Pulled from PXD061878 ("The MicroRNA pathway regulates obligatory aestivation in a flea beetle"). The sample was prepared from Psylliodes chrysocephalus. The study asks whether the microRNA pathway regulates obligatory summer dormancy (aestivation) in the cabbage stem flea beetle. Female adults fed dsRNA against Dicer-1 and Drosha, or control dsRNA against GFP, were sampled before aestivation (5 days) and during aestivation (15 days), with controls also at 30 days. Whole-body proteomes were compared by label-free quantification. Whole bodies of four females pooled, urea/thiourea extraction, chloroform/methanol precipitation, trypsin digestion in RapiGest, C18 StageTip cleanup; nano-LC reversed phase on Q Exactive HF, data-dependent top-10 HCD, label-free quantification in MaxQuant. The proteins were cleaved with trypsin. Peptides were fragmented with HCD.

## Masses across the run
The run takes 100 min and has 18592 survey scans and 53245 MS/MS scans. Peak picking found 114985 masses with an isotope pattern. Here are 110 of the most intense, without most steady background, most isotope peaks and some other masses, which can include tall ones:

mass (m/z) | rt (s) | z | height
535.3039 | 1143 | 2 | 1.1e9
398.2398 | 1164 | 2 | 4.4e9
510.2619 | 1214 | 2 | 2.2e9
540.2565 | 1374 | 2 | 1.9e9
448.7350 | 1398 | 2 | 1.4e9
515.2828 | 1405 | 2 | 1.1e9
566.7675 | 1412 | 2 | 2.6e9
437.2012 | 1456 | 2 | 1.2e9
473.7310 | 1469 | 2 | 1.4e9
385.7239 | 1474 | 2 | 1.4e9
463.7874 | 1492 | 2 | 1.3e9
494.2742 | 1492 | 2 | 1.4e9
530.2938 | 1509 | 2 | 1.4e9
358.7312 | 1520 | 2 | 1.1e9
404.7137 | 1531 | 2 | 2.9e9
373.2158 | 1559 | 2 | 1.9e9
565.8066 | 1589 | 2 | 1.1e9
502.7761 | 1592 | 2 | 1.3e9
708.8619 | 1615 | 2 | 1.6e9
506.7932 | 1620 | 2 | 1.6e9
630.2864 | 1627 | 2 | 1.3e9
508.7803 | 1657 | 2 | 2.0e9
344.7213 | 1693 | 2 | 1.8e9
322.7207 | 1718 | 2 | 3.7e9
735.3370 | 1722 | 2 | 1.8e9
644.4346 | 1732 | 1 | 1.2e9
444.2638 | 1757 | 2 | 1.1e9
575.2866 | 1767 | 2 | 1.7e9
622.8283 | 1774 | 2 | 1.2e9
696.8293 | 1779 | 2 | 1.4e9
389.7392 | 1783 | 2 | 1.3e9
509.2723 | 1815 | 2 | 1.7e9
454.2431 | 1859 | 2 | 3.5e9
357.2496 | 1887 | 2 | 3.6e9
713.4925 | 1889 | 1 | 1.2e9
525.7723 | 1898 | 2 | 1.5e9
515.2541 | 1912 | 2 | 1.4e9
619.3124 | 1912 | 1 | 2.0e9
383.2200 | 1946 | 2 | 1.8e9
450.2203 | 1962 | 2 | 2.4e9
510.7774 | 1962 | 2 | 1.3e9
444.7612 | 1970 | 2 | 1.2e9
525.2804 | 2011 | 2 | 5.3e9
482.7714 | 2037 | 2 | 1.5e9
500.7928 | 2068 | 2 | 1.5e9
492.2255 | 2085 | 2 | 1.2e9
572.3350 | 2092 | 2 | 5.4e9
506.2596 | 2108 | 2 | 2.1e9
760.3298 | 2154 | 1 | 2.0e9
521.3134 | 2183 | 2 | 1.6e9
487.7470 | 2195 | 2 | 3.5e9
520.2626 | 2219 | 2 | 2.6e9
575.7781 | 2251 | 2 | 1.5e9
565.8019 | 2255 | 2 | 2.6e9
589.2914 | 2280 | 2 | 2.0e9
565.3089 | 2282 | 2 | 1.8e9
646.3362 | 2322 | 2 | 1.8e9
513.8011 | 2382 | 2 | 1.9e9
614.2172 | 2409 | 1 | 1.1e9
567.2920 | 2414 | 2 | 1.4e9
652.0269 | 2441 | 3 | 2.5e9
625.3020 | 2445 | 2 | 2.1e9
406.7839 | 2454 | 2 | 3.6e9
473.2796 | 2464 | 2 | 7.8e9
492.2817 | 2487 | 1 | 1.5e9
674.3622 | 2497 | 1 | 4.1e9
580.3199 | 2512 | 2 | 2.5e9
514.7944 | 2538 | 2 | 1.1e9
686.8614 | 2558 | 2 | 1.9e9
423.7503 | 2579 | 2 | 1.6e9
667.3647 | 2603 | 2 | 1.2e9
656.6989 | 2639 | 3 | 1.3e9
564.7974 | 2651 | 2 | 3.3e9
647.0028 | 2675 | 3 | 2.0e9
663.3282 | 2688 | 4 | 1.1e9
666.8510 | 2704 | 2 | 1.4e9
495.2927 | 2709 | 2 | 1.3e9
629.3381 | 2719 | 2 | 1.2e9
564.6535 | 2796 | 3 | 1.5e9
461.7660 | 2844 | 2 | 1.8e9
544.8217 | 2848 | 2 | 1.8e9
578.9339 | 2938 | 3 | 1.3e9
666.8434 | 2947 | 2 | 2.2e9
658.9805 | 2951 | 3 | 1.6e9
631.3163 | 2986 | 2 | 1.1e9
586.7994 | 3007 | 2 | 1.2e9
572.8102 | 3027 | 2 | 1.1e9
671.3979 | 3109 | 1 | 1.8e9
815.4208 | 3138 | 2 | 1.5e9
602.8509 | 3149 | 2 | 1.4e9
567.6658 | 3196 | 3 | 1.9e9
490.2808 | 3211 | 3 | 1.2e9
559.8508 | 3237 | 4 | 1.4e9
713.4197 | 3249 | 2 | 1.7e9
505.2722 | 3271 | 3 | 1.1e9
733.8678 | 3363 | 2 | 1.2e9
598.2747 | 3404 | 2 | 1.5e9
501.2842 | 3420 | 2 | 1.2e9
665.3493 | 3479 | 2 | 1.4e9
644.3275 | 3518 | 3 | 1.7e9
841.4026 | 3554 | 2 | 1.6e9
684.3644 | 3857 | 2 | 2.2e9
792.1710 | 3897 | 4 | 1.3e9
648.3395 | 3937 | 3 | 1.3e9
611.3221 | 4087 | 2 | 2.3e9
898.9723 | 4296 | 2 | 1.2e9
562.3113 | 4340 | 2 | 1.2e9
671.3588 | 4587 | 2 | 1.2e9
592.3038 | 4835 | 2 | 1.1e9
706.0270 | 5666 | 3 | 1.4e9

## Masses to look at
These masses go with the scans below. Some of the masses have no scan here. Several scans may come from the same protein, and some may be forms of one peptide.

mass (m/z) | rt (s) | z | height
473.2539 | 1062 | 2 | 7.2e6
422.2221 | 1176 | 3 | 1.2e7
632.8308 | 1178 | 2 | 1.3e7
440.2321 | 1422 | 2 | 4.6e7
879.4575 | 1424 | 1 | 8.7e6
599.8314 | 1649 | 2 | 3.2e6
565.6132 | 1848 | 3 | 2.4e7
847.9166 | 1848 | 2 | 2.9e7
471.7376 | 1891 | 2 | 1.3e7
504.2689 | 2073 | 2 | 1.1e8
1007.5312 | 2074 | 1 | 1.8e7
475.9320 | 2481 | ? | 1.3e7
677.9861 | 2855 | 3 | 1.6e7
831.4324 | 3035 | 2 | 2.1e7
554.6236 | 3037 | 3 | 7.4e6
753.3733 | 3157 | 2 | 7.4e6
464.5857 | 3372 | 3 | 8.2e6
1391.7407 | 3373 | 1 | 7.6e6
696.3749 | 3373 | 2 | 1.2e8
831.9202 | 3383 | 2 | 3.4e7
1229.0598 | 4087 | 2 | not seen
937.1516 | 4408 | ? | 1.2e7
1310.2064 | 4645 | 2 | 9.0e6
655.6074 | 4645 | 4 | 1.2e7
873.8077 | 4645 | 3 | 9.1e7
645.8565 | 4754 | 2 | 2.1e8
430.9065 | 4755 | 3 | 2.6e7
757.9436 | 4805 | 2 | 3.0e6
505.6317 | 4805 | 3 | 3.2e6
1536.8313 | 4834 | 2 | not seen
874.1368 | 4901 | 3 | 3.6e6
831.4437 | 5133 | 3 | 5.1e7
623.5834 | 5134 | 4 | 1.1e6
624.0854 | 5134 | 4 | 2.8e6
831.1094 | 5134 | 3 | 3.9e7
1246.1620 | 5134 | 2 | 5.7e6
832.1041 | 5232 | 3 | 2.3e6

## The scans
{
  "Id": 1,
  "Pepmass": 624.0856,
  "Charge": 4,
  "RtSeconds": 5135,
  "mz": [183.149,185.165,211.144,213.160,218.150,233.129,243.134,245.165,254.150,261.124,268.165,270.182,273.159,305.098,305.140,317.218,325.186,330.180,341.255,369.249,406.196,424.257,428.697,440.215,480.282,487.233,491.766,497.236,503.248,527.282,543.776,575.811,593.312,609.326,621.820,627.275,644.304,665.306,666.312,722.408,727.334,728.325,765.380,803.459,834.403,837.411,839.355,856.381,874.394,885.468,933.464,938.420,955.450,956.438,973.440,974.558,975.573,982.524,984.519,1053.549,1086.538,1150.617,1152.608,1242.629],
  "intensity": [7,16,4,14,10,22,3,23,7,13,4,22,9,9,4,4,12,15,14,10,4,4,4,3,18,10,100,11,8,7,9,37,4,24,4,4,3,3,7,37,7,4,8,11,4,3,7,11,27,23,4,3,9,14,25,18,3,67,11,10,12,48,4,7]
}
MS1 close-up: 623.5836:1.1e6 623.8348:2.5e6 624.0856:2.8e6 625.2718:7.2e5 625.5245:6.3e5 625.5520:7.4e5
Match: GPINDFTEVIVGVPAPYLEYVAK picked at isotope +2 (0.99)
From: Triosephosphate isomerase (PSYICH_LOCUS10982, A0A9P0GCX0)
Fragment assignments: int. PI-CO = 183.15, int. VI-CO = 185.17, int. PI = 211.14, int. VI = 213.16, y2 = 218.15, int. PY-CO = 233.13, int. LE = 243.13, int. GVP = 254.15, int. PY = 261.12, b3 = 268.17, int. IVG = 270.18, y3 = 317.22, int. PIN = 325.19, int. VIVG = 369.25, int. YLE = 406.20, int. PIND = 440.22, y4 = 480.28, y8^2 = 491.77, b5 = 497.24, int. PYLE = 503.25, y9^2 = 527.28, y10^2 = 575.81, y5 = 609.33, b6-NH3 = 627.28, b6 = 644.30, int. PYLEY = 666.31, y6 = 722.41, b7-H2O = 727.33, b7-NH3 = 728.33, int. PYLEYV = 765.38, b8-H2O = 856.38, b8 = 874.39, y7 = 885.47, b9-H2O = 955.45, b9-NH3 = 956.44, y8 = 982.52, b10 = 1086.54, y10 = 1150.62, b12 = 1242.63

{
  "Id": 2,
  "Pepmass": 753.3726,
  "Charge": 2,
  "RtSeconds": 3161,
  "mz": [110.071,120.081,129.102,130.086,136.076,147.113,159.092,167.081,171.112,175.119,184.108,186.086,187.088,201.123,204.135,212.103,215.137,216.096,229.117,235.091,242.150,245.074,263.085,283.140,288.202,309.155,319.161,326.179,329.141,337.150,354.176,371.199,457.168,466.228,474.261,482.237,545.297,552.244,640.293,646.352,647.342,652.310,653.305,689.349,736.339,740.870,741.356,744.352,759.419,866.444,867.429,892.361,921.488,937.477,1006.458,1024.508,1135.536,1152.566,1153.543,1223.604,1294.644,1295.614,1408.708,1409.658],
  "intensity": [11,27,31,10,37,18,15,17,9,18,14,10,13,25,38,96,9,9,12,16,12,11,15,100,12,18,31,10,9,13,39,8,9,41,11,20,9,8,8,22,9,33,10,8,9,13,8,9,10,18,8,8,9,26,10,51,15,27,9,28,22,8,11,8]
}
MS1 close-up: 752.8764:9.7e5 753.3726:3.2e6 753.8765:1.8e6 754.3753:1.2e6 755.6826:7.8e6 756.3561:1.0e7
Match: PNAAQSAITWFDGK (0.98)
From: RNA-binding protein cabeza (PSYICH_LOCUS2957, A0A9P0CGZ2)
Fragment assignments: immonium F = 120.08, y1-H2O = 129.10, y1-NH3 = 130.09, y1 = 147.11, immonium W = 159.09, a2 = 184.11, int. NA = 186.09, y2 = 204.14, b2 = 212.10, int. QS = 216.10, b3 = 283.14, y3 = 319.16, b4-NH3 = 337.15, b4 = 354.18, y4 = 466.23, b5 = 482.24, b6-NH3 = 552.24, y5 = 652.31, y7 = 866.44, y8 = 937.48, y9 = 1024.51, y10-NH3 = 1135.54, y10 = 1152.57, y11 = 1223.60, y12 = 1294.64

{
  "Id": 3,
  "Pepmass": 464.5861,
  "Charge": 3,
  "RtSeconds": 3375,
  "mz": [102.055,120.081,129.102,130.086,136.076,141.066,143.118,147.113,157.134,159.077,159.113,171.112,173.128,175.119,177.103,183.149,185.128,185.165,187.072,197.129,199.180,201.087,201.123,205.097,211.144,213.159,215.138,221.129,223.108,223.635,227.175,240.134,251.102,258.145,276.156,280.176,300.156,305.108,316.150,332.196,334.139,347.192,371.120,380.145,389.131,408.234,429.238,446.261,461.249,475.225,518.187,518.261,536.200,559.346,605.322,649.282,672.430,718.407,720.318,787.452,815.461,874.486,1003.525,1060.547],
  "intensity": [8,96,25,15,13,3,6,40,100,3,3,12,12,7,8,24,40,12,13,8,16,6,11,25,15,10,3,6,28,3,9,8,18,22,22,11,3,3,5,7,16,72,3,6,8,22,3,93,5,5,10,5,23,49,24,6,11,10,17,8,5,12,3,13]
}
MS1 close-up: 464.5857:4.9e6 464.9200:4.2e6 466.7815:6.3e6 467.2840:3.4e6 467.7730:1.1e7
Match: AIFGESDLLVAEK (0.99)
From: Triosephosphate isomerase (PSYICH_LOCUS10982, A0A9P0GCX0)
Fragment assignments: immonium E = 102.06, immonium F = 120.08, y1-H2O = 129.10, y1-NH3 = 130.09, int. VA-CO = 143.12, y1 = 147.11, a2 = 157.13, int. GE-CO = 159.08, int. VA = 171.11, int. FG-CO = 177.10, b2 = 185.13, int. LV-CO = 185.17, int. GE = 187.07, int. LL-CO = 199.18, int. AE = 201.09, int. FG = 205.10, int. LV = 213.16, y4^2 = 223.64, int. LL = 227.18, y2-H2O = 258.15, y2 = 276.16, y5^2 = 280.18, int. VAE = 300.16, int. SDL = 316.15, b3 = 332.20, int. FGE = 334.14, y3 = 347.19, int. GESD = 389.13, y4-NH3 = 429.24, y4 = 446.26, b5 = 518.26, y5 = 559.35, y6 = 672.43, b7 = 720.32, y7 = 787.45, y8 = 874.49, y9 = 1003.53, y10 = 1060.55

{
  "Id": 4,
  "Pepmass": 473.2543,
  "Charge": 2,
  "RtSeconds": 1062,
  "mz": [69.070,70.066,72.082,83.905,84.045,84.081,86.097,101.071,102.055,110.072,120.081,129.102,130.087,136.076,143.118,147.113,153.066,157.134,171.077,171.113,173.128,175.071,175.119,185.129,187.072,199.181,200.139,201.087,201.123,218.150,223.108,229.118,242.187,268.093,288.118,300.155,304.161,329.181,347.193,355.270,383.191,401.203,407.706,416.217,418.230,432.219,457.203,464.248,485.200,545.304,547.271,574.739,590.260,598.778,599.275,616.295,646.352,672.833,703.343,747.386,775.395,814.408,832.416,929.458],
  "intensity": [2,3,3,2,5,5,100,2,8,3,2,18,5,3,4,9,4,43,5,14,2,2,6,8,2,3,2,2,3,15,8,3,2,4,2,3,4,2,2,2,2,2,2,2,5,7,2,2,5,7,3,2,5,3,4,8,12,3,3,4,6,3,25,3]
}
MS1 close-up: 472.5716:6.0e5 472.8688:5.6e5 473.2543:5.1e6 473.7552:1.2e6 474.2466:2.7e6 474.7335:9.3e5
Match: IGETLQER (0.99)
From: Triosephosphate isomerase (PSYICH_LOCUS10982, A0A9P0GCX0)
Fragment assignments: immonium E-H2O = 84.05, immonium L/I = 86.10, immonium Q = 101.07, immonium E = 102.06, a2 = 143.12, b2 = 171.11, y1 = 175.12, int. GE = 187.07, int. GET = 288.12, b3 = 300.16, y2 = 304.16, b4-H2O = 383.19, b4 = 401.20, y7-H2O^2 = 407.71, y3 = 432.22, parent-H2O^2 = 464.25, y4 = 545.30, y5 = 646.35, y6 = 775.40, y7-H2O = 814.41, y7 = 832.42

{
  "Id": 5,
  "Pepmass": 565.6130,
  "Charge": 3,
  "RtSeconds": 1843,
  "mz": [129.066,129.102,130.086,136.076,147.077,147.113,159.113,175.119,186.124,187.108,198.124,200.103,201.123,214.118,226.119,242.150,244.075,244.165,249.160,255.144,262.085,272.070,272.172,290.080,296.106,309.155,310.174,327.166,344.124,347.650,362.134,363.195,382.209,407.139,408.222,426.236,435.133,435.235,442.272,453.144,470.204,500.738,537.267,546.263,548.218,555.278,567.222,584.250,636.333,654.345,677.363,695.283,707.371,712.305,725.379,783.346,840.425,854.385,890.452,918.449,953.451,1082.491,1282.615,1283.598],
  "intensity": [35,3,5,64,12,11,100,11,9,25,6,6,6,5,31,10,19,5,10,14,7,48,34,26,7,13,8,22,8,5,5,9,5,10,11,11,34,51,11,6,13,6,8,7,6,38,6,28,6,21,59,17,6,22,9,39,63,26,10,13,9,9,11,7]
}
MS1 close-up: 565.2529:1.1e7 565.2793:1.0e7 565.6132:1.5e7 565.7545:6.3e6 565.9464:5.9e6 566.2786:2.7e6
Match: SVPQTVEVAAQNC[Carbamidomethyl]YK picked at isotope +1 (0.99)
From: Triosephosphate isomerase (PSYICH_LOCUS10982, A0A9P0GCX0)
Fragment assignments: y1-H2O = 129.10, y1-NH3 = 130.09, immonium Y = 136.08, y2-NH3^2 = 147.08, y1 = 147.11, a2 = 159.11, b2 = 187.11, int. VAA = 242.15, int. PQT-H2O = 309.16, y2 = 310.17, int. PQT = 327.17, int. VPQT = 426.24, y3 = 470.20, int. PQTVE = 555.28, y4-NH3 = 567.22, y4 = 584.25, int. PQTVEV = 654.35, y5-NH3 = 695.28, y5 = 712.31, y6 = 783.35, y7 = 854.39, y8 = 953.45, y9 = 1082.49, y11 = 1282.62

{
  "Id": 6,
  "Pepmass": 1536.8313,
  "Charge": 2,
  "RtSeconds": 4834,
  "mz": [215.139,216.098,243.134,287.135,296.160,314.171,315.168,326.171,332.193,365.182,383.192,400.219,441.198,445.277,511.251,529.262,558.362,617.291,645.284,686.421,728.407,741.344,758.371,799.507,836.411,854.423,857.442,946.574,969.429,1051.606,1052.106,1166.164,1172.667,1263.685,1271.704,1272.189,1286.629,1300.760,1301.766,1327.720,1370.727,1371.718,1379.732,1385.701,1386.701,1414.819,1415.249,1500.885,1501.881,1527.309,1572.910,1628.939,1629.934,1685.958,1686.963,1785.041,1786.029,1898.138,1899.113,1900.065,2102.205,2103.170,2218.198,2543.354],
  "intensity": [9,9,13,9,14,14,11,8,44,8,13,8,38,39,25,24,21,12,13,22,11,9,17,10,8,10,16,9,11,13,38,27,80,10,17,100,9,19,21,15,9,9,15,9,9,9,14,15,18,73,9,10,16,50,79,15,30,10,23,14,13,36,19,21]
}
Match: ELASQPDIDGFLVGGASLKPEFIQIINAK picked at isotope +2 (0.99)
From: Triosephosphate isomerase (PSYICH_LOCUS10982, A0A9P0GCX0)
Fragment assignments: a2 = 215.14, int. SQ = 216.10, b2 = 243.13, int. ASQ = 287.14, b3-H2O = 296.16, b3 = 314.17, y3-NH3 = 315.17, int. PDI = 326.17, y3 = 332.19, b4-H2O = 383.19, int. LASQ = 400.22, int. PDID = 441.20, y4 = 445.28, b5-H2O = 511.25, b5 = 529.26, y5 = 558.36, y6 = 686.42, b7 = 741.34, y7 = 799.51, b8-H2O = 836.41, b8 = 854.42, y8 = 946.57, y20^2 = 1051.61, y20^2 iso1 = 1052.11, y10 = 1172.67, y24^2 = 1271.70, b12 = 1286.63, y11 = 1300.76, y11 iso1 = 1301.77, y26-NH3^2 = 1370.73, b13 = 1385.70, b13 iso1 = 1386.70, y13 = 1500.89, y13 iso1 = 1501.88, parent-NH3^2 = 1527.31, y15 = 1628.94, y15 iso1 = 1629.93, y16 = 1685.96, y16 iso1 = 1686.96, y17 = 1785.04, y17 iso1 = 1786.03, y20 = 2102.21

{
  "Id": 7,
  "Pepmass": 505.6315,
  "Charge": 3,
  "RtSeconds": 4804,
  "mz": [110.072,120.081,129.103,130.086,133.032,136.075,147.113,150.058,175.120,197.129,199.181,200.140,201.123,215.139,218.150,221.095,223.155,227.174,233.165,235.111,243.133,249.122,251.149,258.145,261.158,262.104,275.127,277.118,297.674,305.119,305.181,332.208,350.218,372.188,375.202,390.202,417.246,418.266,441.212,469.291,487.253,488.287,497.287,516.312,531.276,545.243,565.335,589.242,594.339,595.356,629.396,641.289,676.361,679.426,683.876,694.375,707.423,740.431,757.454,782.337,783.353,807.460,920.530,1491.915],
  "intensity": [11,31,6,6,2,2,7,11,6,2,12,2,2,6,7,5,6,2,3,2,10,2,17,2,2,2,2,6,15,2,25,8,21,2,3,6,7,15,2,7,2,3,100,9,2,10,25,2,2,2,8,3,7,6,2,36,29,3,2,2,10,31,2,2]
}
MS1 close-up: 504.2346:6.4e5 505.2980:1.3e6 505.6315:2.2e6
Match: HLVFPLLEFLSAK picked at isotope +1 (0.90)
From: Eukaryotic translation initiation factor 3 subunit E (PSYICH_LOCUS14925, A0A9P0D885)
Fragment assignments: immonium H = 110.07, immonium F = 120.08, y1-H2O = 129.10, y1-NH3 = 130.09, y1 = 147.11, int. LL-CO = 199.18, y2-H2O = 200.14, y2-NH3 = 201.12, int. LE-CO = 215.14, y2 = 218.15, a2 = 223.16, int. LL = 227.17, int. FL-CO = 233.17, int. LE = 243.13, int. EF-CO = 249.12, b2 = 251.15, int. FL = 261.16, int. EF = 277.12, b5^2 = 297.67, y3 = 305.18, b3-H2O = 332.21, b3 = 350.22, int. LEF = 390.20, y4 = 418.27, a4 = 469.29, b4 = 497.29, y5 = 565.34, b5 = 594.34, y6-H2O = 676.36, a6 = 679.43, y6 = 694.38, b6 = 707.42, y7 = 807.46

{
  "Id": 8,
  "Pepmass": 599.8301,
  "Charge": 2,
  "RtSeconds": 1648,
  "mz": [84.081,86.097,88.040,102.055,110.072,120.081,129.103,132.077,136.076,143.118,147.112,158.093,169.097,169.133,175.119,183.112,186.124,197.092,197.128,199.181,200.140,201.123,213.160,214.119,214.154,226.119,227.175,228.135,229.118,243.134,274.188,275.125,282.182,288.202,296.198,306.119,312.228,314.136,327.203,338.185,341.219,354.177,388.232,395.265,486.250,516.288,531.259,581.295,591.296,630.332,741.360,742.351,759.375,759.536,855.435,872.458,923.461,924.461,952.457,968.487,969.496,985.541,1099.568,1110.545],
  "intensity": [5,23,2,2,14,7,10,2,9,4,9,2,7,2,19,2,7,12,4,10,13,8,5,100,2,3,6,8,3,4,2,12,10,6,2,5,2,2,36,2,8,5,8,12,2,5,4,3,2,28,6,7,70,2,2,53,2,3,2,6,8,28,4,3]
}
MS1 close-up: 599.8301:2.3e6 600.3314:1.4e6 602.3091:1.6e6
Match: VNLLENQNVR (0.99)
From: Uncharacterized protein (PSYICH_LOCUS2566, A0A9P0CGW2)
Fragment assignments: immonium L/I = 86.10, immonium E = 102.06, y1-NH3 = 158.09, y1 = 175.12, a2 = 186.12, b2-NH3 = 197.09, int. LL-CO = 199.18, int. NL-CO = 200.14, b2 = 214.12, int. LL = 227.18, int. NL = 228.14, int. LE = 243.13, y2 = 274.19, b3 = 327.20, int. NLL = 341.22, y3 = 388.23, y4 = 516.29, y5 = 630.33, y6-H2O = 741.36, y6-NH3 = 742.35, y6 = 759.38, y7-NH3 = 855.44, y7 = 872.46, y8 = 985.54

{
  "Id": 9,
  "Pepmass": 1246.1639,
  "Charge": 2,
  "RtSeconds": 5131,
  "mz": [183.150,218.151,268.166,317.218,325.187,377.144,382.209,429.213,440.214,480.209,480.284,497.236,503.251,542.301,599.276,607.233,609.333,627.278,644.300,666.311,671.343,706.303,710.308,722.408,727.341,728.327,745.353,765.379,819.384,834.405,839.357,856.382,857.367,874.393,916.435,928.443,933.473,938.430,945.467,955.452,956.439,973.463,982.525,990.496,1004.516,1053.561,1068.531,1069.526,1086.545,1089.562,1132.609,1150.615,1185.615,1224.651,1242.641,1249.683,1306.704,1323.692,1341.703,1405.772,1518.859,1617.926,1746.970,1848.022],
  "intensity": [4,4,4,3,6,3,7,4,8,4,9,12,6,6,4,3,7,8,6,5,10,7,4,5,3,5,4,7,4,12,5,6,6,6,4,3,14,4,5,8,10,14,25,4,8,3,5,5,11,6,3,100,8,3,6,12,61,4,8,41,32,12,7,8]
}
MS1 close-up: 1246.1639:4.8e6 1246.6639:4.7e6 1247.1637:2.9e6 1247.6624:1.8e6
Match: GPINDFTEVIVGVPAPYLEYVAK (0.99)
From: Triosephosphate isomerase (PSYICH_LOCUS10982, A0A9P0GCX0)
Fragment assignments: y2 = 218.15, b3 = 268.17, y3 = 317.22, int. PIN = 325.19, int. NDF = 377.14, b4 = 382.21, int. PAPY = 429.21, int. PIND = 440.21, b5-NH3 = 480.21, y4 = 480.28, b5 = 497.24, int. PYLE = 503.25, int. PAPYL = 542.30, b6-NH3 = 627.28, b6 = 644.30, int. PYLEY = 666.31, int. PAPYLE = 671.34, y6 = 722.41, b7-H2O = 727.34, b7-NH3 = 728.33, b7 = 745.35, int. PYLEYV = 765.38, b8-H2O = 856.38, b8-NH3 = 857.37, b8 = 874.39, a9 = 945.47, b9-H2O = 955.45, b9-NH3 = 956.44, b9 = 973.46, y8 = 982.53, y9 = 1053.56, b10-H2O = 1068.53, b10-NH3 = 1069.53, b10 = 1086.55, y10-H2O = 1132.61, y10 = 1150.62, b11 = 1185.62, b12 = 1242.64, y11 = 1249.68, y12 = 1306.70, b13-H2O = 1323.69, b13 = 1341.70, y13 = 1405.77, y14 = 1518.86, y15 = 1617.93, y16 = 1746.97, y17 = 1848.02

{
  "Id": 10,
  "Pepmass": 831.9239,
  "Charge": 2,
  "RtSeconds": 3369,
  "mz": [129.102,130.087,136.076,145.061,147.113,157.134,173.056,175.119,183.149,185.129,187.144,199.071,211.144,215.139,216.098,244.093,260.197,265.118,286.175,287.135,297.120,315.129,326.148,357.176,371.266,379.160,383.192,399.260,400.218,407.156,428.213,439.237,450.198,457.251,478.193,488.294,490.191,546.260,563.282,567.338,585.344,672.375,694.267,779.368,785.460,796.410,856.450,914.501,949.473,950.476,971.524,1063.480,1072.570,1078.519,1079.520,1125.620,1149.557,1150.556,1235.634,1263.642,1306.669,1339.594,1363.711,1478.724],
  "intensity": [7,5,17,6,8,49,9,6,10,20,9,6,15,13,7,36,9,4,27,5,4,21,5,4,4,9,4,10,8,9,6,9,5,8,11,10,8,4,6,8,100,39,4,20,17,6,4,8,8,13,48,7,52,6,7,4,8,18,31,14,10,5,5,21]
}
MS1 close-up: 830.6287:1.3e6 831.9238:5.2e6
Match: ALN[Deamidated]GAYTGEISPPMLK (0.99)
From: Triosephosphate isomerase (PSYICH_LOCUS10982, A0A9P0GCX0)
Fragment assignments: y1-H2O = 129.10, y1-NH3 = 130.09, immonium Y = 136.08, int. N[Deamidated]G-CO = 145.06, y1 = 147.11, a2 = 157.13, int. N[Deamidated]G = 173.06, b2 = 185.13, int. N[Deamidated]GA = 244.09, y2 = 260.20, int. YT = 265.12, b4 = 357.18, a5 = 400.22, int. N[Deamidated]GAY = 407.16, b5 = 428.21, int. PPML = 439.24, y4 = 488.29, y5 = 585.34, y6 = 672.38, y7 = 785.46, y15^2 = 796.41, y8 = 914.50, y9 = 971.52, y10 = 1072.57, y11 = 1235.63, y12 = 1306.67, y14 = 1478.72

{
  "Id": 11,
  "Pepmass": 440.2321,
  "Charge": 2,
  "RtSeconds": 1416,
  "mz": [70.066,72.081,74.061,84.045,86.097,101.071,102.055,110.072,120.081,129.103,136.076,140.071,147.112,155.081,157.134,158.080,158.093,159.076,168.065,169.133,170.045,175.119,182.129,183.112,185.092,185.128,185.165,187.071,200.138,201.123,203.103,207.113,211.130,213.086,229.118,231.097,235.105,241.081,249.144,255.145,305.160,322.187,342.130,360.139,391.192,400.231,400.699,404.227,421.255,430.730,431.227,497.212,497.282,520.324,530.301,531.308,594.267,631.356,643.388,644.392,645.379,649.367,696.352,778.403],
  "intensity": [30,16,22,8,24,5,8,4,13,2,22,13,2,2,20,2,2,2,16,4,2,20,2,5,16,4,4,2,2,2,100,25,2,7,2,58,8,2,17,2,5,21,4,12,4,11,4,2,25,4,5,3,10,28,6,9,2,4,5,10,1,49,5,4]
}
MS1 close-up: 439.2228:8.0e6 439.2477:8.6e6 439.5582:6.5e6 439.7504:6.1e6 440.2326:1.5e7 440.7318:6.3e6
Match: TEEVVFR (0.99)
From: Triosephosphate isomerase (PSYICH_LOCUS10982, A0A9P0GCX0)
Fragment assignments: immonium V = 72.08, a1 = 74.06, immonium E-H2O = 84.05, immonium E = 102.06, immonium F = 120.08, y1-NH3 = 158.09, y1 = 175.12, int. EV-CO = 201.12, a2 = 203.10, b2-H2O = 213.09, int. EV = 229.12, b2 = 231.10, y2-NH3 = 305.16, y2 = 322.19, b3-H2O = 342.13, b3 = 360.14, y3-NH3 = 404.23, y3 = 421.26, parent-H2O^2 = 431.23, y4 = 520.32, y5-H2O = 631.36, y5 = 649.37, y6 = 778.40

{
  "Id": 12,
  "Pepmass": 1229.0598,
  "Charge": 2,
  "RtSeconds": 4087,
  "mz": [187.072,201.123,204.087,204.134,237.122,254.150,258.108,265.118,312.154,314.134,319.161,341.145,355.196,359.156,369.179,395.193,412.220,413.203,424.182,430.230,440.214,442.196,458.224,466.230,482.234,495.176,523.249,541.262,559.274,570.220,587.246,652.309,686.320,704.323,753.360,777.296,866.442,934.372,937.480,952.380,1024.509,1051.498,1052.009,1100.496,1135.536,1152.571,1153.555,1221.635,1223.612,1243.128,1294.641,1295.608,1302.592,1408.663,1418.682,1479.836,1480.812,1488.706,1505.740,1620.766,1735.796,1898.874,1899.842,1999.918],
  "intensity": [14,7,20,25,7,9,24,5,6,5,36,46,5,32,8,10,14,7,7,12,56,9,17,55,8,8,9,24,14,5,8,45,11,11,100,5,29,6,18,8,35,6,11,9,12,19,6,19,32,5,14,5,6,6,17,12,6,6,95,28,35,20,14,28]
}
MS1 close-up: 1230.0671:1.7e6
Against scan 2, the neutral mass is about 951.37 Da heavier. Shared peaks include scan 2's y4, y5, y7, y8, y9, y10, y11 and y12.
Match: GEATVTYDDPNAAQSAITWFDGK (0.99)
From: RNA-binding protein cabeza (PSYICH_LOCUS2957, A0A9P0CGZ2)
Fragment assignments: b2 = 187.07, int. TV = 201.12, y2 = 204.13, int. TY-CO = 237.12, b3 = 258.11, int. TY = 265.12, y3 = 319.16, b4-H2O = 341.15, b4 = 359.16, a5 = 430.23, b5-H2O = 440.21, b5 = 458.22, y4 = 466.23, int. PNAAQ = 482.23, int. TYDD = 495.18, b6-H2O = 541.26, b6 = 559.27, y5 = 652.31, b7-H2O = 704.32, y6 = 753.36, y7 = 866.44, b9-H2O = 934.37, y8 = 937.48, b9 = 952.38, y9 = 1024.51, y10-NH3 = 1135.54, y10 = 1152.57, y11 = 1223.61, y12 = 1294.64, y14-NH3 = 1488.71, y14 = 1505.74, y15 = 1620.77, y16 = 1735.80, y17 = 1898.87, y18 = 1999.92

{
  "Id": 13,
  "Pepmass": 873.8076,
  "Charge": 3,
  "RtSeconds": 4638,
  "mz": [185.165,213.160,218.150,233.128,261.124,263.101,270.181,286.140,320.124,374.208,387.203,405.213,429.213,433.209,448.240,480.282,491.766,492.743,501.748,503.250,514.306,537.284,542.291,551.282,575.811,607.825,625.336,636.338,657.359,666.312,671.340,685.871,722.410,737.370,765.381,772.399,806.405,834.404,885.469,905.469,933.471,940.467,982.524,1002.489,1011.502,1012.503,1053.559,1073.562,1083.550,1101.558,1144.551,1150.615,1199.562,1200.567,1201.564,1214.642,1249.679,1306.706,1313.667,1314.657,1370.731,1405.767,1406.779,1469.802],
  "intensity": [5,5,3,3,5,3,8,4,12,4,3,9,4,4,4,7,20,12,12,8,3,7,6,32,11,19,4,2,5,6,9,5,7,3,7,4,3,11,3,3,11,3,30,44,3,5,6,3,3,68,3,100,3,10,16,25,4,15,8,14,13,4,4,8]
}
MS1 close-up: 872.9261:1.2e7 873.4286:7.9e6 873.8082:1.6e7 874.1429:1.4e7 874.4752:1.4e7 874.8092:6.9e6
Against scan 9, the neutral mass is about 128.09 Da heavier. Shared peaks include scan 9's y4, y6, y8, y9, y10, y11, y12 and y13. Shifted by that mass: scan 9's b5 to 625.34 (b6 here), b6 to 772.40 (b7 here), b8 to 1002.49 (b9 here), b9 to 1101.56 (b10 here), b10 to 1214.64 (b11 here).
Match: KGPINDFTEVIVGVPAPYLEYVAK (0.99)
From: Triosephosphate isomerase (PSYICH_LOCUS10982, A0A9P0GCX0)
Fragment assignments: int. VI-CO = 185.17, int. VI = 213.16, y2 = 218.15, int. PY-CO = 233.13, int. PY = 261.12, int. DF = 263.10, int. IVG = 270.18, int. PYL = 374.21, int. PAPY = 429.21, y4 = 480.28, y8^2 = 491.77, b9-H2O^2 = 492.74, b9^2 = 501.75, int. PYLE = 503.25, b10^2 = 551.28, y10^2 = 575.81, b11^2 = 607.83, b6 = 625.34, b12^2 = 657.36, int. PYLEY = 666.31, int. PAPYLE = 671.34, b13^2 = 685.87, y6 = 722.41, int. PYLEYV = 765.38, b7 = 772.40, y7 = 885.47, y8 = 982.52, b9 = 1002.49, y9 = 1053.56, a10 = 1073.56, b10-H2O = 1083.55, b10 = 1101.56, y10 = 1150.62, b11 = 1214.64, y11 = 1249.68, y12 = 1306.71, b13 = 1370.73, y13 = 1405.77, y13 iso1 = 1406.78, b14 = 1469.80

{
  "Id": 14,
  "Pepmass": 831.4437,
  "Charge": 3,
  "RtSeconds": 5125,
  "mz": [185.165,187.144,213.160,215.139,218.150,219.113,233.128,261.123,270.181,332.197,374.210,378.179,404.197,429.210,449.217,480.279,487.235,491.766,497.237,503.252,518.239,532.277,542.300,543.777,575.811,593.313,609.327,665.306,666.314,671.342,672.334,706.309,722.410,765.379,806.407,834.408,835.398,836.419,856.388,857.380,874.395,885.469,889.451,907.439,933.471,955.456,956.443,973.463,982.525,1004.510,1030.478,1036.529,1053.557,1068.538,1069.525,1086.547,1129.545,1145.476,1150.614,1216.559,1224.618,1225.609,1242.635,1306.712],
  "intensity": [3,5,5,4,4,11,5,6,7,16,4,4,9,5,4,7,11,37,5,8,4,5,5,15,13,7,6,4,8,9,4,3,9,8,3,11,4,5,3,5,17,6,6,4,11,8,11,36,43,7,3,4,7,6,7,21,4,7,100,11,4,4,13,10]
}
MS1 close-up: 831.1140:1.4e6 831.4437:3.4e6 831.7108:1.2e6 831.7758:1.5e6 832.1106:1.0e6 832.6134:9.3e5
Match: GPINDFTEVIVGVPAPYLEYVAK picked at isotope +1 (0.99)
From: Triosephosphate isomerase (PSYICH_LOCUS10982, A0A9P0GCX0)
Fragment assignments: int. VI-CO = 185.17, int. VI = 213.16, y2 = 218.15, int. PY-CO = 233.13, int. PY = 261.12, int. IVG = 270.18, int. PYL = 374.21, int. PAPY = 429.21, y4 = 480.28, y8^2 = 491.77, b5 = 497.24, int. PYLE = 503.25, int. PAPYL = 542.30, y10^2 = 575.81, y5 = 609.33, int. PYLEY = 666.31, int. PAPYLE = 671.34, y6 = 722.41, int. PYLEYV = 765.38, b8-H2O = 856.39, b8 = 874.40, y7 = 885.47, b9-H2O = 955.46, b9-NH3 = 956.44, b9 = 973.46, y8 = 982.53, y9-NH3 = 1036.53, y9 = 1053.56, b10-H2O = 1068.54, b10-NH3 = 1069.53, b10 = 1086.55, y10 = 1150.61, b12-H2O = 1224.62, b12-NH3 = 1225.61, b12 = 1242.64, y12 = 1306.71

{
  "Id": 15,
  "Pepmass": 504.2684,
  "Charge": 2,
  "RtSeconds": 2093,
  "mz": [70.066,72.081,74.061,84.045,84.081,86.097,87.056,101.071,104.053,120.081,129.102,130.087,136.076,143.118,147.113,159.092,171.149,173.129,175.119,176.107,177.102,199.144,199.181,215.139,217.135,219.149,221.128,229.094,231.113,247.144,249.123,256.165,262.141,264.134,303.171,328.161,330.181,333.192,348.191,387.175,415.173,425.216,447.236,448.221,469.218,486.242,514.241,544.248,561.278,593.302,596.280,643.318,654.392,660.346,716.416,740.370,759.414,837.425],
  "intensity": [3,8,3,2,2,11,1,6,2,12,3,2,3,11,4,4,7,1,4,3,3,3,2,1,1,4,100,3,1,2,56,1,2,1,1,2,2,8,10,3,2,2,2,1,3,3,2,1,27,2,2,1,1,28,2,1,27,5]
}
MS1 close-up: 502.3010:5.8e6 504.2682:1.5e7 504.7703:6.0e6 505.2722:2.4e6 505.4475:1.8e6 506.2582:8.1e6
Match: TFVVGGNWK (0.99)
From: Triosephosphate isomerase (PSYICH_LOCUS10982, A0A9P0GCX0)
Fragment assignments: immonium V = 72.08, a1 = 74.06, immonium K-NH3 = 84.08, immonium N = 87.06, immonium F = 120.08, y1-H2O = 129.10, y1-NH3 = 130.09, y1 = 147.11, immonium W = 159.09, int. VV-CO = 171.15, int. VV = 199.14, int. FV-CO = 219.15, a2 = 221.13, int. GGN = 229.09, b2-H2O = 231.11, int. FV = 247.14, b2 = 249.12, int. VVG = 256.17, int. VGGN = 328.16, b3-H2O = 330.18, y2 = 333.19, b3 = 348.19, int. GGNW = 415.17, y3 = 447.24, y4-H2O = 486.24, y5-NH3 = 544.25, y5 = 561.28, y6-NH3 = 643.32, y6 = 660.35, y7 = 759.41

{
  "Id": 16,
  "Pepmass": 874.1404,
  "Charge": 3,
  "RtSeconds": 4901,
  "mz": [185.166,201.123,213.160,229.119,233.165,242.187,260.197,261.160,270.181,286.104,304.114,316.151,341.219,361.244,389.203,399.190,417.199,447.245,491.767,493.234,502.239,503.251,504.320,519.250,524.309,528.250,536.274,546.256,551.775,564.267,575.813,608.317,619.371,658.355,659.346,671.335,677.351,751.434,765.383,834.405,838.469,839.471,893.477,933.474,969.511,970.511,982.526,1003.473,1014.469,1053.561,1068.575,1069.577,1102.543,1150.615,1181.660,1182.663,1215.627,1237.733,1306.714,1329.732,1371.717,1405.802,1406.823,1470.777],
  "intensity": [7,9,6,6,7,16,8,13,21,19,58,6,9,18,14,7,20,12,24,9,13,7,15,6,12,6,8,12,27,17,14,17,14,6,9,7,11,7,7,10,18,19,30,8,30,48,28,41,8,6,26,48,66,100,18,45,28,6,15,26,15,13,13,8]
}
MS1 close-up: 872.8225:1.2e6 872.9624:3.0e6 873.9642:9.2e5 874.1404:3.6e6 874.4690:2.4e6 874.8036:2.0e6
Against scan 13, this peptide measures about 1.00 Da heavier. The peaks in common include scan 13's y8, y8^2, y9, y10, y10^2 and y12. Moved by the same mass, divided by the ion's charge: that scan's b9 to 1003.47, b9^2 to 502.24, b10 to 1102.54, b10^2 to 551.78, b11 to 1215.63.
Match: KGPIN[Deamidated]DFTEVIVGVPAPYLEYVAK (0.80)
From: Triosephosphate isomerase (PSYICH_LOCUS10982, A0A9P0GCX0), if the peptide is right
Fragment assignments: y2-NH3 = 201.12, int. IVG = 270.18, y8^2 = 491.77, b9-H2O^2 = 493.23, b9^2 = 502.24, int. PYLE = 503.25, b10^2 = 551.78, y10^2 = 575.81, b11^2 = 608.32, b13-H2O^2 = 677.35, int. PYLEYV = 765.38, y8 = 982.53, b9 = 1003.47, y9 = 1053.56, b10 = 1102.54, y10 = 1150.62, b11 = 1215.63, y12 = 1306.71, b13 = 1371.72, b14 = 1470.78

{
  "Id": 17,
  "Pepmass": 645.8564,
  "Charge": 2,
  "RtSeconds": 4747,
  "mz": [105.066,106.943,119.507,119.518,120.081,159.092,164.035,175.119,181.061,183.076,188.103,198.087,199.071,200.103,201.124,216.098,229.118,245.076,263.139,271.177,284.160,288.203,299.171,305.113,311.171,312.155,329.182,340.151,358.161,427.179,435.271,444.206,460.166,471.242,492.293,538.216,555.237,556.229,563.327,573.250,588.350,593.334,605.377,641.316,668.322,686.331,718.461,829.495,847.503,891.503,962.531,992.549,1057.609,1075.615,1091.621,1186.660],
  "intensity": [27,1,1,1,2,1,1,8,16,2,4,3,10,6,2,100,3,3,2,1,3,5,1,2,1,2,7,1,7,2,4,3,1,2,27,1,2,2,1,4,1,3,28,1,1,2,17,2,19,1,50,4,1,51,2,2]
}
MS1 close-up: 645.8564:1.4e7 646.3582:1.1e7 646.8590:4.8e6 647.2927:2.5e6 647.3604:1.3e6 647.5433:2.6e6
Match: SQIDEILGFLR (0.99)
From: Triosephosphate isomerase (PSYICH_LOCUS10982, A0A9P0GCX0)
Fragment assignments: immonium F = 120.08, y1 = 175.12, a2 = 188.10, b2-H2O = 198.09, b2-NH3 = 199.07, int. ID-CO = 201.12, b2 = 216.10, int. ID = 229.12, int. DE = 245.08, y2-NH3 = 271.18, y2 = 288.20, b3-H2O = 311.17, b3-NH3 = 312.16, b3 = 329.18, int. IDE-H2O = 340.15, int. IDE = 358.16, b4-NH3 = 427.18, y3 = 435.27, b4 = 444.21, int. IDEI = 471.24, y4 = 492.29, b5-H2O = 555.24, b5-NH3 = 556.23, b5 = 573.25, y5-NH3 = 588.35, y10-H2O^2 = 593.33, y5 = 605.38, b6-H2O = 668.32, b6 = 686.33, y6 = 718.46, y7-H2O = 829.50, y7 = 847.50, y8 = 962.53, y9-H2O = 1057.61, y9 = 1075.62

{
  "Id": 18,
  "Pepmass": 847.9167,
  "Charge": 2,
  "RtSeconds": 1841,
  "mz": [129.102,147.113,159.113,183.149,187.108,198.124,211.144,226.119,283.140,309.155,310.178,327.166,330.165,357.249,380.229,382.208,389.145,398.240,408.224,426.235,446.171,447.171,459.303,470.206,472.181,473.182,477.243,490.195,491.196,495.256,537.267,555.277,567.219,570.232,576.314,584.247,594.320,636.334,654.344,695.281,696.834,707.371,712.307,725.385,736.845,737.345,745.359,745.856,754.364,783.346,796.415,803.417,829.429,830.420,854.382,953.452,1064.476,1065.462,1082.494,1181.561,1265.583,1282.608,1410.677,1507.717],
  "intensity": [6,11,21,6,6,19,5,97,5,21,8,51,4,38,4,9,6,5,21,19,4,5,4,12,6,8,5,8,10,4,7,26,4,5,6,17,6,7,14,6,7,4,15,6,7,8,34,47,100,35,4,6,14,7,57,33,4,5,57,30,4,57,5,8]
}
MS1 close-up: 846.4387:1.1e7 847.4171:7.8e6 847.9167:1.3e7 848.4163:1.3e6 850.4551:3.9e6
Match: SVPQTVEVAAQNC[Carbamidomethyl]YK picked at isotope +1 (0.99)
From: Triosephosphate isomerase (PSYICH_LOCUS10982, A0A9P0GCX0)
Fragment assignments: y1-H2O = 129.10, y1 = 147.11, a2 = 159.11, b2 = 187.11, int. PQ-CO = 198.12, int. PQ = 226.12, int. PQT-H2O = 309.16, y2 = 310.18, int. PQT = 327.17, int. TVE = 330.17, int. VPQT = 426.24, y3 = 470.21, b5-H2O = 495.26, int. PQTVE = 555.28, y4-NH3 = 567.22, y4 = 584.25, b6-H2O = 594.32, int. PQTVEV = 654.34, y5-NH3 = 695.28, y12-H2O^2 = 696.83, y5 = 712.31, y13-H2O^2 = 745.36, y13-NH3^2 = 745.86, y13^2 = 754.36, y6 = 783.35, y7 = 854.38, y8 = 953.45, y9-H2O = 1064.48, y9-NH3 = 1065.46, y9 = 1082.49, y10 = 1181.56, y11-NH3 = 1265.58, y11 = 1282.61, y12 = 1410.68, y13 = 1507.72

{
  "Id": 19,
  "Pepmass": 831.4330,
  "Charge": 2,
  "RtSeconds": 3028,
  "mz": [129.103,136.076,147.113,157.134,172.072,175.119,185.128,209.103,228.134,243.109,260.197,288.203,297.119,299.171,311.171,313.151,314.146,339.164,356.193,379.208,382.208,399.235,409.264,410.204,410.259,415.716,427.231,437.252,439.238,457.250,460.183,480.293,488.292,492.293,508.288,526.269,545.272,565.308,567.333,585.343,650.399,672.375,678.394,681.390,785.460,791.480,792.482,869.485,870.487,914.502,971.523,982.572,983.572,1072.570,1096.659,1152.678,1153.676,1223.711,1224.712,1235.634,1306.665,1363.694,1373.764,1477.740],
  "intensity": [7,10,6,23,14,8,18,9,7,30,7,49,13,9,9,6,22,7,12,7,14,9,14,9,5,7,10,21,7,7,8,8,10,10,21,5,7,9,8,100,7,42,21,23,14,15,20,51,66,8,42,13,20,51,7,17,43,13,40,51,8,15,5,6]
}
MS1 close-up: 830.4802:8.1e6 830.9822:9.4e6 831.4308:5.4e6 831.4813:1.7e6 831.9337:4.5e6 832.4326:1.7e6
Compared with scan 10, the neutral mass is about 0.98 Da lighter. Recurring here: that scan's y5, y6, y7, y8, y9, y10, y11 and y12. Shifted by that mass: scan 10's b4 to 356.19, b5 to 427.23, y14 to 1477.74.
Match: ALNGAYTGEISPPMLK (0.99)
From: Triosephosphate isomerase (PSYICH_LOCUS10982, A0A9P0GCX0)
Fragment assignments: y1-H2O = 129.10, immonium Y = 136.08, y1 = 147.11, a2 = 157.13, b2 = 185.13, int. NGA = 243.11, y2 = 260.20, b3 = 299.17, b4-NH3 = 339.16, b4 = 356.19, a5 = 399.24, b5-NH3 = 410.20, b5 = 427.23, int. PPML = 439.24, y4 = 488.29, y5 = 585.34, y6 = 672.38, y7 = 785.46, y8 = 914.50, y9 = 971.52, y10 = 1072.57, y11 = 1235.63, y12 = 1306.67, y13 = 1363.69, y14 = 1477.74
Likely co-fragmented peptide: VSLHAGLIPGQIADLR, 2+, precursor 830.48. Ions: y1 = 175.12, y2 = 288.20, b4 = 437.25, b5 = 508.29, b6 = 565.31, b7 = 678.39, b8 = 791.48, y8 = 869.49, y9 = 982.57, y11 = 1152.68, y12 = 1223.71

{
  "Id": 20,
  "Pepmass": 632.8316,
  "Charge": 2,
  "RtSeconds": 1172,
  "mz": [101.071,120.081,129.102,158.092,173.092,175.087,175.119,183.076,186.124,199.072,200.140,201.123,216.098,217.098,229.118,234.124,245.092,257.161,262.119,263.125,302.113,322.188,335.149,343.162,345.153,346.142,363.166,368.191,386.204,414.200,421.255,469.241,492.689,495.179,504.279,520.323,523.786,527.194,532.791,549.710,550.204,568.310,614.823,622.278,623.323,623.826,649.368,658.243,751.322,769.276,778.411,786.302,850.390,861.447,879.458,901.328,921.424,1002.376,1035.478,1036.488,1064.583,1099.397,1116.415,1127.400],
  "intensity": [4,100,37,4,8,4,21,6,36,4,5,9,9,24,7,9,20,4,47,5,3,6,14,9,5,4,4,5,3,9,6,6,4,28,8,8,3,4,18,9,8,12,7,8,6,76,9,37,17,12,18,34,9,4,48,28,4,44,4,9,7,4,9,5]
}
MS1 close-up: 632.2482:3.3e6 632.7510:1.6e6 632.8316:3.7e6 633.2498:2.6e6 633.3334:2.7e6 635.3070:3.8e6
Relative to scan 11, this peptide measures about 385.20 Da heavier. The peaks in common include scan 11's y1, y2, y3, y4, y5 and y6.
Match: EAGKTEEVVFR (0.99)
From: Triosephosphate isomerase (PSYICH_LOCUS10982, A0A9P0GCX0)
Fragment assignments: immonium F = 120.08, y1-NH3 = 158.09, a2 = 173.09, y1 = 175.12, b2-H2O = 183.08, int. GK = 186.12, int. EV-CO = 201.12, int. EV = 229.12, int. AGK = 257.16, y2 = 322.19, b4-H2O = 368.19, b4 = 386.20, y3 = 421.26, b5-H2O = 469.24, y8^2 = 504.28, y4 = 520.32, y9-H2O^2 = 523.79, y9^2 = 532.79, y10^2 = 568.31, parent-H2O^2 = 623.83, y5 = 649.37, y6 = 778.41, y7-H2O = 861.45, y7 = 879.46, y9 = 1064.58
Likely co-fragmented peptide: FNTDQYC[Carbamidomethyl]C[Carbamidomethyl]R, 2+, precursor 632.25. Ions: b2 = 262.12, y2 = 335.15, b3 = 363.17, y3 = 495.18, y4 = 658.24, y5 = 786.30, y6 = 901.33, y7 = 1002.38, y8 = 1116.42

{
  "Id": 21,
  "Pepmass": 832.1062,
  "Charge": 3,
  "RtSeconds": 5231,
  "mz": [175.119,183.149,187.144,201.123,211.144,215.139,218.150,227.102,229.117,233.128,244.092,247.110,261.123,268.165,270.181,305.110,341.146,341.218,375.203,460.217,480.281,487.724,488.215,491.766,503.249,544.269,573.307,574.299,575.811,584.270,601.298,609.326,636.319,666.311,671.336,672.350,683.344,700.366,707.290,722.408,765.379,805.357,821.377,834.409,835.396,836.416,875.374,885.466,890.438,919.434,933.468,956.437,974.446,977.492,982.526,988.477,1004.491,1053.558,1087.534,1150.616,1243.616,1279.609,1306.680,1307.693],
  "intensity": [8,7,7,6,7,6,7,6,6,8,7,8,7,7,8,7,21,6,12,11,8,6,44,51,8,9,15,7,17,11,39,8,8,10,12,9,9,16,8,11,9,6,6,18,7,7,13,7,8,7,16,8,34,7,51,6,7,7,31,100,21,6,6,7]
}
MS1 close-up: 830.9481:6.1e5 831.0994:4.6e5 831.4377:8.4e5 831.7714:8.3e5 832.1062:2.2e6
Match: GPIN[Deamidated]DFTEVIVGVPAPYLEYVAK picked at isotope +2 (0.90)
From: Triosephosphate isomerase (PSYICH_LOCUS10982, A0A9P0GCX0)
Fragment assignments: int. PI-CO = 183.15, y2-NH3 = 201.12, int. PI = 211.14, y2 = 218.15, int. IN[Deamidated] = 229.12, int. PY-CO = 233.13, int. PY = 261.12, b3 = 268.17, int. IVG = 270.18, y4 = 480.28, y8^2 = 491.77, int. PYLE = 503.25, y10^2 = 575.81, y5 = 609.33, int. PYLEY = 666.31, int. PAPYLE = 671.34, y6 = 722.41, int. PYLEYV = 765.38, b8 = 875.37, y7 = 885.47, b9-H2O = 956.44, b9 = 974.45, y8 = 982.53, y9 = 1053.56, b10 = 1087.53, y10 = 1150.62, b12 = 1243.62

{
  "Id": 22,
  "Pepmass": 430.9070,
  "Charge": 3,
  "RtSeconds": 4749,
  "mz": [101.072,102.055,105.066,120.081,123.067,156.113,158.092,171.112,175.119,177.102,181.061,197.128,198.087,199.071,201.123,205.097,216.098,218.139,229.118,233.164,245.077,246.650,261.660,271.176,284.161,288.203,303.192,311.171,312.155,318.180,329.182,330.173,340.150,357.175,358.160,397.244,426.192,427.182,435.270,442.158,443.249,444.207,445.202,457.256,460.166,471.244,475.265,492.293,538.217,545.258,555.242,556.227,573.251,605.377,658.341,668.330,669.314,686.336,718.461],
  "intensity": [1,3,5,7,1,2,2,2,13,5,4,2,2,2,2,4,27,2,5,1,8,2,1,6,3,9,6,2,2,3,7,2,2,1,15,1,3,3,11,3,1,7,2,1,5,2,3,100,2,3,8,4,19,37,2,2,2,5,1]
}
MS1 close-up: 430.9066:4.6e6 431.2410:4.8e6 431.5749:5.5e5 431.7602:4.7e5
The same neutral mass as scan 17, at another charge and at about the same time. Shared peaks include scan 17's b5, b6, y1, y2, y3, y4, y5 and y6.
Match: SQIDEILGFLR (0.98)
From: Triosephosphate isomerase (PSYICH_LOCUS10982, A0A9P0GCX0)
Fragment assignments: immonium Q = 101.07, immonium E = 102.06, immonium F = 120.08, y1-NH3 = 158.09, int. LG = 171.11, y1 = 175.12, int. GF-CO = 177.10, b2-H2O = 198.09, b2-NH3 = 199.07, int. ID-CO = 201.12, int. GF = 205.10, b2 = 216.10, y3^2 = 218.14, int. ID = 229.12, int. DE = 245.08, y4^2 = 246.65, y2-NH3 = 271.18, y2 = 288.20, y5^2 = 303.19, b3-H2O = 311.17, b3-NH3 = 312.16, int. LGF = 318.18, b3 = 329.18, int. IDE-H2O = 340.15, int. QID = 357.18, int. IDE = 358.16, b4-NH3 = 427.18, y3 = 435.27, b4 = 444.21, int. IDEI = 471.24, y4-NH3 = 475.27, y4 = 492.29, a5 = 545.26, b5-H2O = 555.24, b5-NH3 = 556.23, b5 = 573.25, y5 = 605.38, a6 = 658.34, b6-H2O = 668.33, b6-NH3 = 669.31, b6 = 686.34, y6 = 718.46

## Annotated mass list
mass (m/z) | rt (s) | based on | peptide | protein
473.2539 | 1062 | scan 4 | IGETLQER | Triosephosphate isomerase (A0A9P0GCX0)
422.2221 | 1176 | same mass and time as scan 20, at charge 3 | EAGKTEEVVFR | Triosephosphate isomerase (A0A9P0GCX0)
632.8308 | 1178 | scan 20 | EAGKTEEVVFR | Triosephosphate isomerase (A0A9P0GCX0)
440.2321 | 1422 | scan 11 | TEEVVFR | Triosephosphate isomerase (A0A9P0GCX0)
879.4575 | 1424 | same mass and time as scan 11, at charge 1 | TEEVVFR | Triosephosphate isomerase (A0A9P0GCX0)
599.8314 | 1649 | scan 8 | VNLLENQNVR | Uncharacterized protein (A0A9P0CGW2)
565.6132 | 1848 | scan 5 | SVPQTVEVAAQNC[Carbamidomethyl]YK picked at isotope +1 | Triosephosphate isomerase (A0A9P0GCX0)
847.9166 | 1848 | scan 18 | SVPQTVEVAAQNC[Carbamidomethyl]YK picked at isotope +1 | Triosephosphate isomerase (A0A9P0GCX0)
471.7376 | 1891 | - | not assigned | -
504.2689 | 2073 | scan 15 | TFVVGGNWK | Triosephosphate isomerase (A0A9P0GCX0)
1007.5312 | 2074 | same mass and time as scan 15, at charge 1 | TFVVGGNWK | Triosephosphate isomerase (A0A9P0GCX0)
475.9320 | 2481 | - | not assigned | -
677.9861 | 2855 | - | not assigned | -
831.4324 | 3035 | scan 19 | ALNGAYTGEISPPMLK | Triosephosphate isomerase (A0A9P0GCX0)
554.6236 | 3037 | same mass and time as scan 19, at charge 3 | ALNGAYTGEISPPMLK | Triosephosphate isomerase (A0A9P0GCX0)
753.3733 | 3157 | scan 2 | PNAAQSAITWFDGK | RNA-binding protein cabeza (A0A9P0CGZ2)
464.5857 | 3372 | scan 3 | AIFGESDLLVAEK | Triosephosphate isomerase (A0A9P0GCX0)
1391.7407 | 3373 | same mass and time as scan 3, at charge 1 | AIFGESDLLVAEK | Triosephosphate isomerase (A0A9P0GCX0)
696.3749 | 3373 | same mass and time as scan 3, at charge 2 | AIFGESDLLVAEK | Triosephosphate isomerase (A0A9P0GCX0)
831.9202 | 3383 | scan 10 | ALN[Deamidated]GAYTGEISPPMLK | Triosephosphate isomerase (A0A9P0GCX0)
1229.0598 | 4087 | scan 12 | GEATVTYDDPNAAQSAITWFDGK | RNA-binding protein cabeza (A0A9P0CGZ2)
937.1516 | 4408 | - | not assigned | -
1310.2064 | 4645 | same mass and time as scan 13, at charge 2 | KGPINDFTEVIVGVPAPYLEYVAK | Triosephosphate isomerase (A0A9P0GCX0)
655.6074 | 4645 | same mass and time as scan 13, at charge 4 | KGPINDFTEVIVGVPAPYLEYVAK | Triosephosphate isomerase (A0A9P0GCX0)
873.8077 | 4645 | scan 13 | KGPINDFTEVIVGVPAPYLEYVAK | Triosephosphate isomerase (A0A9P0GCX0)
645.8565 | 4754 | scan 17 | SQIDEILGFLR | Triosephosphate isomerase (A0A9P0GCX0)
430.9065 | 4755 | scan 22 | SQIDEILGFLR | Triosephosphate isomerase (A0A9P0GCX0)
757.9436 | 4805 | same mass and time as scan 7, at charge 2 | HLVFPLLEFLSAK picked at isotope +1 | Eukaryotic translation initiation factor 3 subunit E (A0A9P0D885)
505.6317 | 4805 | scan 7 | HLVFPLLEFLSAK picked at isotope +1 | Eukaryotic translation initiation factor 3 subunit E (A0A9P0D885)
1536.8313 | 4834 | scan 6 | ELASQPDIDGFLVGGASLKPEFIQIINAK picked at isotope +2 | Triosephosphate isomerase (A0A9P0GCX0)
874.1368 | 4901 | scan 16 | KGPIN[Deamidated]DFTEVIVGVPAPYLEYVAK (uncertain) | Triosephosphate isomerase (A0A9P0GCX0), if the peptide is right
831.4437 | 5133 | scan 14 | GPINDFTEVIVGVPAPYLEYVAK picked at isotope +1 | Triosephosphate isomerase (A0A9P0GCX0)
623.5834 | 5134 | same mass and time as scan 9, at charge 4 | GPINDFTEVIVGVPAPYLEYVAK | Triosephosphate isomerase (A0A9P0GCX0)
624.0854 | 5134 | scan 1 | GPINDFTEVIVGVPAPYLEYVAK picked at isotope +2 | Triosephosphate isomerase (A0A9P0GCX0)
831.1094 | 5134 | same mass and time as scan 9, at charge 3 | GPINDFTEVIVGVPAPYLEYVAK | Triosephosphate isomerase (A0A9P0GCX0)
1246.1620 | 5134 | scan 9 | GPINDFTEVIVGVPAPYLEYVAK | Triosephosphate isomerase (A0A9P0GCX0)
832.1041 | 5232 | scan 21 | GPIN[Deamidated]DFTEVIVGVPAPYLEYVAK picked at isotope +2 | Triosephosphate isomerase (A0A9P0GCX0)

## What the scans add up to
- Scans 1, 3, 4, 5, 6, 9, 10, 11, 13, 14, 15, 17, 18, 19, 20, 21 and 22: 11 peptides of Triosephosphate isomerase (PSYICH_LOCUS10982, A0A9P0GCX0). These scans cover residues 10-18, 24-89, 105-117, 132-150 and 224-252 of its 253 residues. Scan 16 may belong here too.
- Scans 2 and 12: 2 peptides of RNA-binding protein cabeza (PSYICH_LOCUS2957, A0A9P0CGZ2). These scans cover residues 199-221 of its 404 residues.